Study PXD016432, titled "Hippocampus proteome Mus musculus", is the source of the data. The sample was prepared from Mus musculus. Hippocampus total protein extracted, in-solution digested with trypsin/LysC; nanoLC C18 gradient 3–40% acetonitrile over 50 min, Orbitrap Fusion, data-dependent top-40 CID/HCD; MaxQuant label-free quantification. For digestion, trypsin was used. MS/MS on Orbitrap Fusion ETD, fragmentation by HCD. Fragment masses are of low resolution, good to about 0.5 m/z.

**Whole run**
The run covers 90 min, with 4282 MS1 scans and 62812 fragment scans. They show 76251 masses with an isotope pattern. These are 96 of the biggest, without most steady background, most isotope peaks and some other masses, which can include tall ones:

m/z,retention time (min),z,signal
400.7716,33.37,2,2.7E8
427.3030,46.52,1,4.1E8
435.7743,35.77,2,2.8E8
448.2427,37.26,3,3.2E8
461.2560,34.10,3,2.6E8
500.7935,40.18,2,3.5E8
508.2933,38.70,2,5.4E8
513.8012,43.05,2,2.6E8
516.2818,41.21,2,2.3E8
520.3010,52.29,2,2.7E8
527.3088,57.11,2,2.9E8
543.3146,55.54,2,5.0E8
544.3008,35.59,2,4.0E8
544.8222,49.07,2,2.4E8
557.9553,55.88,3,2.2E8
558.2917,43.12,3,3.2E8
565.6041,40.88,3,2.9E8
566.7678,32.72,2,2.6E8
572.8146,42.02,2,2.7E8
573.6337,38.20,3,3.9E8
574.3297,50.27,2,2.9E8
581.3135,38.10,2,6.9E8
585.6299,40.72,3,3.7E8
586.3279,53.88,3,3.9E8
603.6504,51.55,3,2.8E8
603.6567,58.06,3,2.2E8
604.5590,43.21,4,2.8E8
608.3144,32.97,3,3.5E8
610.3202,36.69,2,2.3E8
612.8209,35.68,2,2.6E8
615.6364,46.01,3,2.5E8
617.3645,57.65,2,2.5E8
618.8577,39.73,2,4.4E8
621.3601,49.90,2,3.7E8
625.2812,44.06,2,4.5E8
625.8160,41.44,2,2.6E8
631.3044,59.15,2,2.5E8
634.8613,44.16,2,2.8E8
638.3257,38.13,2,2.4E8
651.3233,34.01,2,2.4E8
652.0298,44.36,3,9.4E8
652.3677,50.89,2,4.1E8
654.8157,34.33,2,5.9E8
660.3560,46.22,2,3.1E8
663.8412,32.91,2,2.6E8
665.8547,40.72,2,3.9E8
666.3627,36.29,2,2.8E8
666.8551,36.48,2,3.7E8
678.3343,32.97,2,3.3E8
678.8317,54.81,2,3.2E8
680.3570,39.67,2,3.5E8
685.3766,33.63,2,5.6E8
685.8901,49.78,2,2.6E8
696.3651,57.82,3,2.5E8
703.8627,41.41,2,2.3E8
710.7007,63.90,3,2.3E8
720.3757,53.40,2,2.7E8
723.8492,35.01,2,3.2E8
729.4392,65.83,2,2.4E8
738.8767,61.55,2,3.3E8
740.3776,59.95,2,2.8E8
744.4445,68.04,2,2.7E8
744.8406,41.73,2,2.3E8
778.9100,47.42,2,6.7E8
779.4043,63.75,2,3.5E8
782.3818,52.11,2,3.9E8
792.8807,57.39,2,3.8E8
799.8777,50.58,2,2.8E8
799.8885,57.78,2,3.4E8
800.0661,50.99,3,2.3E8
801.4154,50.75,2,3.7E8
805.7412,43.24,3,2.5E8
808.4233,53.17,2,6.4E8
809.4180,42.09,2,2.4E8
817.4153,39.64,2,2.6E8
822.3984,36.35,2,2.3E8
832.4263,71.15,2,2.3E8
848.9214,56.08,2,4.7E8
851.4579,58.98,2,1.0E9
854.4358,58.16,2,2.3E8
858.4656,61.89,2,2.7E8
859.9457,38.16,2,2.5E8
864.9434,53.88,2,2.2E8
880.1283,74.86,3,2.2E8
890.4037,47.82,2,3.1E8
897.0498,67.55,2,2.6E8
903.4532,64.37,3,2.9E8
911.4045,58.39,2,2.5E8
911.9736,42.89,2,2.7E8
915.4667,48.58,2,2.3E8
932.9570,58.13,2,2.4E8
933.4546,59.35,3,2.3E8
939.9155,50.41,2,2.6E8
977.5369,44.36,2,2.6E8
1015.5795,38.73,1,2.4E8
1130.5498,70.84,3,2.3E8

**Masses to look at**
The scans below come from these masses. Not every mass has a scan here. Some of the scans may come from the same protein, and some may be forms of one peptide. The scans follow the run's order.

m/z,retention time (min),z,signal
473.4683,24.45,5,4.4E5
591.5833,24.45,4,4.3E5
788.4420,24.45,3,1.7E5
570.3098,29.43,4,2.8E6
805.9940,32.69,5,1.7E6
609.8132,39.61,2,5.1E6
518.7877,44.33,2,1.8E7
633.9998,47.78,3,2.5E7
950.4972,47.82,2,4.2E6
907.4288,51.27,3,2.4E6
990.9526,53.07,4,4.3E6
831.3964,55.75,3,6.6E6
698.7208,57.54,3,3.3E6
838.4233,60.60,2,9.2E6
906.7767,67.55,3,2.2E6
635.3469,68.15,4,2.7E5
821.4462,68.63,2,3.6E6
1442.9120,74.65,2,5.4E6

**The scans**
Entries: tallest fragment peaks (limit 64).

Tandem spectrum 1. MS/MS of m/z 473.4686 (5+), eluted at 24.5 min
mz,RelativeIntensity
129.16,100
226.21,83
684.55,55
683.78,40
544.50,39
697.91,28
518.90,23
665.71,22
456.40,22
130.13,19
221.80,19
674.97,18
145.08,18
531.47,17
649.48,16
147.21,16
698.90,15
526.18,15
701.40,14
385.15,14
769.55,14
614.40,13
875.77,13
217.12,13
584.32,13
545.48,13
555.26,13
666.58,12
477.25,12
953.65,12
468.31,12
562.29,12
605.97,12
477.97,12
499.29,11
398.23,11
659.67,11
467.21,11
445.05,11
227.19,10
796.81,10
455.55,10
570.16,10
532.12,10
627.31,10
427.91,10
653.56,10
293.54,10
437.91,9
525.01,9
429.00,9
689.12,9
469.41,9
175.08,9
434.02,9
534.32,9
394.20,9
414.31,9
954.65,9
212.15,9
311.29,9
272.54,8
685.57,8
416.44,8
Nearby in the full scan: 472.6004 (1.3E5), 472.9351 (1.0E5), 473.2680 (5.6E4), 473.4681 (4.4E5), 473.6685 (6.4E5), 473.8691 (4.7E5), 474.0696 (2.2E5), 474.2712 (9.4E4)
Proposed peptide: SGPKPFSAPKPQTSPSPKPATKK
Chance of being right: 0.99
From: Adenylyl cyclase-associated protein 1 (Cap1, P40124)
Peak annotations: y1 at 147.21, y5 at 544.50, y7 at 769.55, y9 at 953.65, y13^2+ at 683.78, y15^2+ at 796.81, y17^2+ at 875.77, b2 at 145.08, b6 at 614.40, b7 at 701.40, y1-H2O at 129.16, b13-H2O^2+ at 653.56, b10^2+ or y14^3+ at 499.29, y5 iso1 at 545.48, y9 iso1 at 954.65

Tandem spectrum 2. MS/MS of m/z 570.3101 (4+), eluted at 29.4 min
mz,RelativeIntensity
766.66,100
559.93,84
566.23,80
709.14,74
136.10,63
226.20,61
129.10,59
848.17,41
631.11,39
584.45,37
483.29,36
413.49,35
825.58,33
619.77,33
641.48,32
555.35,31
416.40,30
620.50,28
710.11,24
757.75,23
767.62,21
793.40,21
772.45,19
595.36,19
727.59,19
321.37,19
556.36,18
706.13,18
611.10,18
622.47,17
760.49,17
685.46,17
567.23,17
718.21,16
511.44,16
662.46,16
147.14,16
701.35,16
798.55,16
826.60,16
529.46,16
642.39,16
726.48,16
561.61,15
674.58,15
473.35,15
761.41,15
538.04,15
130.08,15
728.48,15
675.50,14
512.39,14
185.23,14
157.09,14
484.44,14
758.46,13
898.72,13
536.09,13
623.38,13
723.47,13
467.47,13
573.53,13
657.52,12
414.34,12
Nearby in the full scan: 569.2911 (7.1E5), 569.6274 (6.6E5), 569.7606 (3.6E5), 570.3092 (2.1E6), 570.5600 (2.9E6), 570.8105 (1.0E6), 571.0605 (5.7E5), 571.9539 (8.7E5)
Proposed peptide: unidentified

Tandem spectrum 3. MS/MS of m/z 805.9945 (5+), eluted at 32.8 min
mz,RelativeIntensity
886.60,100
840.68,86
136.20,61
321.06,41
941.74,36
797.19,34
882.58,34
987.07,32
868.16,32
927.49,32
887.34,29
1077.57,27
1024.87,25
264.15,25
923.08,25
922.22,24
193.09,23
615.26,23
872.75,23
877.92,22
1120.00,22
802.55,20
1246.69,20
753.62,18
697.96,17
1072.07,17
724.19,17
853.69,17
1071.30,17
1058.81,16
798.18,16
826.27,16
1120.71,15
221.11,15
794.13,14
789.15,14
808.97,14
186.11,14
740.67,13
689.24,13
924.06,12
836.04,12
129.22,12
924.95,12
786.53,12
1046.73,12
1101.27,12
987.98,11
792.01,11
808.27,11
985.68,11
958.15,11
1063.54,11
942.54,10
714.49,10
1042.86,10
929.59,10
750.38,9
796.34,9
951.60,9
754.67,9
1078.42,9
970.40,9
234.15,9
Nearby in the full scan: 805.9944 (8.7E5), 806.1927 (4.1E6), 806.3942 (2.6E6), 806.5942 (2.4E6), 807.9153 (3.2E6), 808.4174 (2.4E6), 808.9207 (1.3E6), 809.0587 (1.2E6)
Proposed peptide: [+43.0058]-GYGYGQGAGTLSTDKGESLGIKHEEAPGHRPTTNPNASK
Chance of being right: 0.75
From: Cysteine and glycine-rich protein 1 (Csrp1, P97315), if the peptide is right
Peak annotations: y2 at 234.15, y15^2+ at 789.15, y19^2+ at 1042.86, y20^2+ at 1071.30, y28^3+ at 987.07, y33^3+ at 1120.00, b2 at 264.15, b3 at 321.06, b8 at 797.19, b15^2+ at 750.38, b18^2+ at 886.60, a9 at 826.27, y20^3+ or y7-NH3 at 714.49, prec-H2O^5+ at 802.55, Y immonium at 136.20, b8 iso1 at 798.18

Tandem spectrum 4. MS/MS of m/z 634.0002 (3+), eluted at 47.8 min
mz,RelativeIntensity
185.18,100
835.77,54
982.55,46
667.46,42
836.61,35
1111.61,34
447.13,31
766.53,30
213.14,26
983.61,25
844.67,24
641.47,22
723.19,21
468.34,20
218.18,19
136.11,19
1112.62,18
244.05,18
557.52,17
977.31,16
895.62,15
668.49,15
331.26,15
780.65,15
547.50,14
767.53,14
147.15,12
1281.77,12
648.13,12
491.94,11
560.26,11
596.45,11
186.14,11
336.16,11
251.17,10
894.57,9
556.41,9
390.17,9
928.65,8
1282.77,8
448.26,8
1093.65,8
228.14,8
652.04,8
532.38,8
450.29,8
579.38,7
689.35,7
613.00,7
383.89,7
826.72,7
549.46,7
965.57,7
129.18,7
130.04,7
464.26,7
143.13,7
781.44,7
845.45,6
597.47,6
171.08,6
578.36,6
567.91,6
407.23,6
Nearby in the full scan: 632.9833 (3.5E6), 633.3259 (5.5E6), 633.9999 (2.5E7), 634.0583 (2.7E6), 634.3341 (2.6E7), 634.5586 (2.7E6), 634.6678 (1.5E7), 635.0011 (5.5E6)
Proposed peptide: LVQDYGLESEVAQHLAK
Chance of being right: 0.99
From: Glycerol-3-phosphate dehydrogenase, mitochondrial (Gpd2, Q64521)
Peak annotations: y1 at 147.15, y2 at 218.18, y3 at 331.26, y4 at 468.34, y5 at 596.45, y6 at 667.46, y7 at 766.53, y7^2+ at 383.89, y8 at 895.62, y9 at 982.55, y9^2+ at 491.94, y10 at 1111.61, y10^2+ at 556.41, y11^2+ at 613.00, y12 at 1281.77, y12^2+ at 641.47, y13^2+ at 723.19, y14^2+ at 780.65, y15^2+ at 844.67, b2 at 213.14, b10^2+ at 567.91, y1-H2O at 129.18, y4-H2O at 450.29, y5-H2O at 578.36, y5-NH3 at 579.38, y9-NH3 at 965.57, y10-H2O at 1093.65, y10-H2O^2+ at 547.50, a2 at 185.18, Y immonium at 136.11, y6 iso1 at 668.49, y7 iso1 at 767.53, y9 iso1 at 983.61, y10 iso1 at 1112.62, y12 iso1 at 1282.77

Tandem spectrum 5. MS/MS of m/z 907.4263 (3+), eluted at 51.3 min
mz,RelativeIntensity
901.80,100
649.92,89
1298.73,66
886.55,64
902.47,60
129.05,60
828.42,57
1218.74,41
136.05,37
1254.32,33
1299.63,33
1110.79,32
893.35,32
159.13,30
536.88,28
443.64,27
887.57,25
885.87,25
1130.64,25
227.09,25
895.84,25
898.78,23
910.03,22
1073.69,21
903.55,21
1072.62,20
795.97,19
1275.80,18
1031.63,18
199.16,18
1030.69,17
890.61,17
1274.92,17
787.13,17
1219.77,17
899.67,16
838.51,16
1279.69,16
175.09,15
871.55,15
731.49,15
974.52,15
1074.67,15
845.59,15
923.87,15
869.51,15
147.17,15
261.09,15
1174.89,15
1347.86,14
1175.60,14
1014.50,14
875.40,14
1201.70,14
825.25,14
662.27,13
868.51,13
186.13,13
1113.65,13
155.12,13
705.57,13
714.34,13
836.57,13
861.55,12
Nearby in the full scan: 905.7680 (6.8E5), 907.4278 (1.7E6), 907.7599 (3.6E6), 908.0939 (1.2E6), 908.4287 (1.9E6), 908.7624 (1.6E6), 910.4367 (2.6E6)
Proposed peptide: [+43.0058]-KLSEC[+57.0215]LQEVYEPEWPGRDEANK
Chance of being right: 0.50
From: Myc box-dependent-interacting protein 1 (Bin1, O08539), if the peptide is right
Peak annotations: y1 at 147.17, y2 at 261.09, y8 at 886.55, y9 at 1072.62, y9^2+ at 536.88, y10 at 1201.70, y11 at 1298.73, y13^2+ at 795.97, y14^2+ at 845.59, y15^2+ at 910.03, y17^2+ at 1030.69, y18^2+ at 1110.79, y20^2+ at 1218.74, b7 at 902.47, b8 at 1031.63, b13^2+ at 825.25, y1-H2O at 129.05, y8-H2O at 868.51, y8-NH3 at 869.51, y12-H2O^2+ at 705.57, y13-H2O^2+ at 787.13, y14-H2O^2+ at 836.57, b8-NH3 at 1014.50, b9-NH3 at 1113.65, y11^2+ or y16^3+ at 649.92, y12^2+ or y6-H2O at 714.34, b9 or b18^2+ at 1130.64, prec-H2O^3+ at 901.80, Y immonium at 136.05, W immonium at 159.13, y8 iso1 at 887.57, b7 iso1 at 903.55, y11 iso1 at 1299.63

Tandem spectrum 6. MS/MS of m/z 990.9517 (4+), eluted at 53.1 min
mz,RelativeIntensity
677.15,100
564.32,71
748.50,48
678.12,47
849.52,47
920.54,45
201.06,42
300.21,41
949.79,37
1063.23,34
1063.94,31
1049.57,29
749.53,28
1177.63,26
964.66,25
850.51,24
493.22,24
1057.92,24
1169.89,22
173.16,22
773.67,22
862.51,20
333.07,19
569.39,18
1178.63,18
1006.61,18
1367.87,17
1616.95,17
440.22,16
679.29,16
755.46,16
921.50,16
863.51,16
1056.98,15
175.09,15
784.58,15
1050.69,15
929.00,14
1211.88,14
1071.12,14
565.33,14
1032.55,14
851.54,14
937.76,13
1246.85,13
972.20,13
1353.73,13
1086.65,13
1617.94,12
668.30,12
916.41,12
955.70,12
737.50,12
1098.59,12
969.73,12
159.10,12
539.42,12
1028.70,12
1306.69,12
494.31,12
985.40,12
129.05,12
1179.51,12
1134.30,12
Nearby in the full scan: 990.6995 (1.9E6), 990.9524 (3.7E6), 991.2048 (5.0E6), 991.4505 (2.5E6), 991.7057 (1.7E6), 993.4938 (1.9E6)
Proposed peptide: TVVVSAESPPQMDESSC[+57.0215]PSHQTWLEGAEATALAC[+57.0215]SAR at M+1
Chance of being right: 0.75
Alternative assignments: TVVVSAESPPQ[+0.9840]MDESSC[+57.0215]PSHQTWLEGAEATALAC[+57.0215]SAR (0.10); TVVVSAESPPQMDESSC[+57.0215]PSHQ[+0.9840]TWLEGAEATALAC[+57.0215]SAR (0.05)
From: Intercellular adhesion molecule 5 (Icam5, Q60625)
Peak annotations (best match): y1 at 175.09, y3 at 333.07, y4 at 493.22, y5 at 564.32, y6 at 677.15, y7 at 748.50, y8 at 849.52, y9 at 920.54, y10 at 1049.57, y12 at 1177.63, y13 at 1306.69, y25^2+ at 1367.87, b2 at 201.06, b3 at 300.21, b20^2+ at 1063.94, y10-NH3 at 1032.55, b6-H2O at 539.42, b7-H2O at 668.30, b8-H2O at 755.46, a2 at 173.16, W immonium at 159.10, y5 iso1 at 565.33, y6 iso1 at 678.12, y7 iso1 at 749.53, y8 iso1 at 850.51, y9 iso1 at 921.50, y10 iso1 at 1050.69, y12 iso1 at 1178.63

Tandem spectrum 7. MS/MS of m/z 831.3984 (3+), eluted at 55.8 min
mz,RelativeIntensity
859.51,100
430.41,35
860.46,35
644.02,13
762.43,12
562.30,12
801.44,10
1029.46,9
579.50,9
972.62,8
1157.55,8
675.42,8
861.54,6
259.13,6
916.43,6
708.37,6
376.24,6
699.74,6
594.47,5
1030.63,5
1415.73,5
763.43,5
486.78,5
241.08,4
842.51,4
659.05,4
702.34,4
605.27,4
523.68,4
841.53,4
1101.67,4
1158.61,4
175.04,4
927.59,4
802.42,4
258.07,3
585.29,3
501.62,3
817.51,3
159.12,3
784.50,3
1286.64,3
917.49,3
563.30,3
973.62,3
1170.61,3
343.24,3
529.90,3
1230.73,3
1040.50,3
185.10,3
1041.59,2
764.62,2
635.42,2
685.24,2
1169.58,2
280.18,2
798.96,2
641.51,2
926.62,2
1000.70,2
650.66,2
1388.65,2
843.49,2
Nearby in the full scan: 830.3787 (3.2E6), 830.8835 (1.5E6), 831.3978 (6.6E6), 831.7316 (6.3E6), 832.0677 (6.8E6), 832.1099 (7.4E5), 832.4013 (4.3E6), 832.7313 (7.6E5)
Proposed peptide: [+57.0215]-VFEEMNVDLQEELPSLWNSR
Chance of being right: 0.45
Alternative assignments: VFEEM[+57.0215]NVDLQEELPSLWNSR (0.10); VFEEMNVDLQEE[+57.0215]LPSLWNSR (0.05); VFEEMNVDLQE[+57.0215]ELPSLWNSR (0.05)
From: Myc box-dependent-interacting protein 1 (Bin1, O08539), if the peptide is right
Peak annotations (best match): y3 at 376.24, y5 at 675.42, y6 at 762.43, y7 at 859.51, y7^2+ at 430.41, y8 at 972.62, y8^2+ at 486.78, y9 at 1101.67, y10 at 1230.73, b13^2+ at 817.51, y7-H2O at 841.53, y7-NH3 at 842.51, y4 or b4 at 562.30, W immonium at 159.12, y6 iso1 at 763.43, y7 iso1 at 860.46, y8 iso1 at 973.62

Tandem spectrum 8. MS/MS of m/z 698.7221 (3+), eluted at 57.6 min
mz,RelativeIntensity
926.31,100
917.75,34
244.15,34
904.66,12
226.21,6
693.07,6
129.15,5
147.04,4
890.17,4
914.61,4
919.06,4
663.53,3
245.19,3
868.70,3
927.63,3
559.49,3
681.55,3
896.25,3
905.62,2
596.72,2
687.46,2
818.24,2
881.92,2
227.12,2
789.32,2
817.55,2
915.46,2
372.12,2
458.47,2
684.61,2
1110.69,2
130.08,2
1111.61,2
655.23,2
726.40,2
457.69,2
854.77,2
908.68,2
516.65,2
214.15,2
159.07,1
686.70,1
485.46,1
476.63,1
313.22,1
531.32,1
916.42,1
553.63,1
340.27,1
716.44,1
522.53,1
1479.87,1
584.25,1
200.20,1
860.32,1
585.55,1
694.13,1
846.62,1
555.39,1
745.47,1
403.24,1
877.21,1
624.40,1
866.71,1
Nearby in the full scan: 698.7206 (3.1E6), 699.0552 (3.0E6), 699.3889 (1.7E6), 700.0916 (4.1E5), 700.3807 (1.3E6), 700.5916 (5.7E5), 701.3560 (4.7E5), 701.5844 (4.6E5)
Proposed peptide: [+43.0058]-RGDVLAAWSGIRPLVTDPK
Chance of being right: 0.30
From: Glycerol-3-phosphate dehydrogenase, mitochondrial (Gpd2, Q64521), if the peptide is right
Peak annotations: y1 at 147.04, y2 at 244.15, y5 at 559.49, b12^2+ at 663.53, b15^2+ at 818.24, b16^2+ at 868.70, b17^2+ at 926.31, y2-H2O at 226.21, prec-H2O^3+ at 693.07

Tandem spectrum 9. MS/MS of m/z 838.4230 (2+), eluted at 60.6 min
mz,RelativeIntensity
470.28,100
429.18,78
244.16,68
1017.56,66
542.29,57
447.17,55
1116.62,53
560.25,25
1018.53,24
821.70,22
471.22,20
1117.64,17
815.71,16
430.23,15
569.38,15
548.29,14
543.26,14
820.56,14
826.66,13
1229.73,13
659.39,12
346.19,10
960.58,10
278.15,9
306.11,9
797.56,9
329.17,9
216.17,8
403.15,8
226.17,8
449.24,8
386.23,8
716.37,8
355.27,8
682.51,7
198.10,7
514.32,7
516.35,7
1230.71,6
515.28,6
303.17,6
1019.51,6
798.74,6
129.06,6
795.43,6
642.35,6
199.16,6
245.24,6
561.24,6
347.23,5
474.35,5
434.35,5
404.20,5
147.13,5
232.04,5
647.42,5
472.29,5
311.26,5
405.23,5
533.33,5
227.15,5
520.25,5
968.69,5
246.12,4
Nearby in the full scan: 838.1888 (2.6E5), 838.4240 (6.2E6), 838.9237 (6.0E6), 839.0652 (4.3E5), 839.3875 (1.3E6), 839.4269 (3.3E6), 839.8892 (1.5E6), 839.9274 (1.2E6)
Proposed peptide: [+43.0058]-GMNTLVGYDLVPEPK
Chance of being right: 0.85
From: Cytochrome c oxidase subunit 5A, mitochondrial (Cox5a, P12787)
Peak annotations: y1 at 147.13, y2 at 244.16, y4 at 470.28, y5 at 569.38, y6 at 682.51, y7 at 797.56, y8 at 960.58, y9 at 1017.56, y10 at 1116.62, y11 at 1229.73, b2 at 232.04, b3 at 346.19, b4 at 447.17, b5 at 560.25, b6 at 659.39, b7 at 716.37, y1-H2O at 129.06, y2-H2O at 226.17, y3-H2O at 355.27, b3-NH3 at 329.17, b4-H2O at 429.18, b5-H2O at 542.29, b6-NH3 at 642.35, y4 iso1 at 471.22, b5 iso1 at 561.24, y9 iso1 at 1018.53, y10 iso1 at 1117.64, y11 iso1 at 1230.71

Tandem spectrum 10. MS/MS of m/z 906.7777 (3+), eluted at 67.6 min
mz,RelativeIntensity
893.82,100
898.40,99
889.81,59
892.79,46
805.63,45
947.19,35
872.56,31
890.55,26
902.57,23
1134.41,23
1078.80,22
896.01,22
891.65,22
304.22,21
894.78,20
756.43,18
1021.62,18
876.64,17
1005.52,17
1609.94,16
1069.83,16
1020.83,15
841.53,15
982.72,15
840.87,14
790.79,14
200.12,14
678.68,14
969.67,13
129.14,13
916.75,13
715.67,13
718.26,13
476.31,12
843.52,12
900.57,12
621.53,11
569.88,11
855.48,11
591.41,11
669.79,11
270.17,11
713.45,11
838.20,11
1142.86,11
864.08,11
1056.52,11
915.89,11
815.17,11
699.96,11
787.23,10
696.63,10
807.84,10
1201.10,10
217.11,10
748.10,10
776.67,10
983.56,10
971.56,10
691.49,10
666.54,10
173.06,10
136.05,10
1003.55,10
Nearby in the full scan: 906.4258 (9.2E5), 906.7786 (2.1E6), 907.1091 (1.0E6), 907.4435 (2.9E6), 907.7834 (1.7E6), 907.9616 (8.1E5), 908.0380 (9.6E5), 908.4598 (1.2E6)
Proposed peptide: FSSLQDMQTAPSLAHVLWDDLSEK
Chance of being right: 0.99
From: Serine/threonine-protein kinase 32C (Stk32c, Q8QZV4)
Peak annotations: y4 at 476.31, y5 at 591.41, y7 at 892.79, y8 at 1005.52, y10^2+ at 621.53, y12^2+ at 713.45, y14 at 1609.94, y14^2+ at 805.63, y15^2+ at 840.87, y19^2+ at 1078.80, y20^2+ at 1142.86, b15^2+ at 807.84, y1-H2O at 129.14, y13-H2O^2+ at 748.10, y19-H2O^2+ at 1069.83, b2-H2O at 217.11, b3-H2O at 304.22

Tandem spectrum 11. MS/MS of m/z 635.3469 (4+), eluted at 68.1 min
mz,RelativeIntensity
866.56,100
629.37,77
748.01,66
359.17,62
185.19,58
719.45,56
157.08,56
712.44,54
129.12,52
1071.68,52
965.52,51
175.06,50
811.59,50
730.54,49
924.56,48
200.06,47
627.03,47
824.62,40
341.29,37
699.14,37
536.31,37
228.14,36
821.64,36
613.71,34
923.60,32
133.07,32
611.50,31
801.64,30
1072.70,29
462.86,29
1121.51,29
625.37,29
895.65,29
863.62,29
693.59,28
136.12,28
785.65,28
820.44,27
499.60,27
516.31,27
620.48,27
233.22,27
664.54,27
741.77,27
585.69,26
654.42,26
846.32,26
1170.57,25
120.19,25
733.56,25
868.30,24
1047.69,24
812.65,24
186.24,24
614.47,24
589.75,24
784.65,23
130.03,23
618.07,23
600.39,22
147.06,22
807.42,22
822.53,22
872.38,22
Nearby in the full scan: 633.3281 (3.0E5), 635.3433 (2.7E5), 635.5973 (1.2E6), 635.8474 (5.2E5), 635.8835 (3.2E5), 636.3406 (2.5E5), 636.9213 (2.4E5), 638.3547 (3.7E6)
Proposed peptide: IAIFGGTHGNELTGVFLVTHWLR
Chance of being right: 0.99
From: Aspartoacylase (Aspa, Q8R3P0)
Peak annotations: y1 at 175.06, y4 at 611.50, y5 at 712.44, y6 at 811.59, y7 at 924.56, y7^2+ at 462.86, y8 at 1071.68, y8^2+ at 536.31, y16^3+ at 627.03, y19^2+ at 1047.69, y19^3+ at 699.14, y20^2+ at 1121.51, y20^3+ at 748.01, b2 at 185.19, a2 or y1-H2O at 157.08, F immonium at 120.19, y6 iso1 at 812.65, y8 iso1 at 1072.70

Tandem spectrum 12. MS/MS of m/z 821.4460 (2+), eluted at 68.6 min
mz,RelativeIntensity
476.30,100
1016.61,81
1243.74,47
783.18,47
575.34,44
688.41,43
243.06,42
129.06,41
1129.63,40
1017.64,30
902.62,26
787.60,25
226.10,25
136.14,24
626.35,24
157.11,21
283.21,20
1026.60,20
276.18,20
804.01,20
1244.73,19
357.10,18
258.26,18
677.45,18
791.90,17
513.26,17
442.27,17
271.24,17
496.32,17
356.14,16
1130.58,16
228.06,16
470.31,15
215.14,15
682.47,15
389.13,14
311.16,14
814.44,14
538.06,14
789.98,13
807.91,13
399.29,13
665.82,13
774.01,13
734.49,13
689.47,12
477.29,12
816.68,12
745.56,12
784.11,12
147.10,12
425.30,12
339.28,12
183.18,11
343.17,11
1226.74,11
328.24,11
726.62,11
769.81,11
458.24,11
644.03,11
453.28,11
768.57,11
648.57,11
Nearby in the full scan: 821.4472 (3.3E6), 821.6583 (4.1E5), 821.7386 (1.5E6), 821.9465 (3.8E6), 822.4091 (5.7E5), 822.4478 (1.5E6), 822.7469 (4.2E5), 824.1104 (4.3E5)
Proposed peptide: [+43.0058]-LNQNLNDVLVSLEK
Chance of being right: 0.90
From: Myc box-dependent-interacting protein 1 (Bin1, O08539)
Peak annotations: y1 at 147.10, y2 at 276.18, y3 at 389.13, y4 at 476.30, y5 at 575.34, y6 at 688.41, y7 at 787.60, y8 at 902.62, y9 at 1016.61, y10 at 1129.63, y11 at 1243.74, b1 at 157.11, b2 at 271.24, b3 at 399.29, b4 at 513.26, b5 at 626.35, y4-H2O at 458.24, y11-NH3 at 1226.74, b4-NH3 at 496.32, a1 at 129.06, a2 at 243.06, y4 iso1 at 477.29, y6 iso1 at 689.47, y9 iso1 at 1017.64, y10 iso1 at 1130.58, y11 iso1 at 1244.73

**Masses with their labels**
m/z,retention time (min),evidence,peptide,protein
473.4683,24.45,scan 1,SGPKPFSAPKPQTSPSPKPATKK,Cap1
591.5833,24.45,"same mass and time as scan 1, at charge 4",SGPKPFSAPKPQTSPSPKPATKK,Cap1
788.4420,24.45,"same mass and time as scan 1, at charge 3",SGPKPFSAPKPQTSPSPKPATKK,Cap1
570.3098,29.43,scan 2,unknown,-
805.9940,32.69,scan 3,[+43.0058]-GYGYGQGAGTLSTDKGESLGIKHEEAPGHRPTTNPNASK (uncertain),"Csrp1, if the peptide is right"
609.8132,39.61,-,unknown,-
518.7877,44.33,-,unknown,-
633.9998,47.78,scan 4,LVQDYGLESEVAQHLAK,Gpd2
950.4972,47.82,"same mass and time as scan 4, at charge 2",LVQDYGLESEVAQHLAK,Gpd2
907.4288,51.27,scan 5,[+43.0058]-KLSEC[+57.0215]LQEVYEPEWPGRDEANK (uncertain),"Bin1, if the peptide is right"
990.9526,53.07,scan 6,TVVVSAESPPQMDESSC[+57.0215]PSHQTWLEGAEATALAC[+57.0215]SAR at M+1 (modification uncertain),Icam5
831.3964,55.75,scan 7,[+57.0215]-VFEEMNVDLQEELPSLWNSR (only a guess),"Bin1, if the peptide is right"
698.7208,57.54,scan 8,[+43.0058]-RGDVLAAWSGIRPLVTDPK (only a guess),"Gpd2, if the peptide is right"
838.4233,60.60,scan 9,[+43.0058]-GMNTLVGYDLVPEPK,Cox5a
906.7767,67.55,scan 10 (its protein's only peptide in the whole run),FSSLQDMQTAPSLAHVLWDDLSEK,Stk32c (rests on one peptide)
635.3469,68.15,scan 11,IAIFGGTHGNELTGVFLVTHWLR,Aspa
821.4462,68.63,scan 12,[+43.0058]-LNQNLNDVLVSLEK,Bin1
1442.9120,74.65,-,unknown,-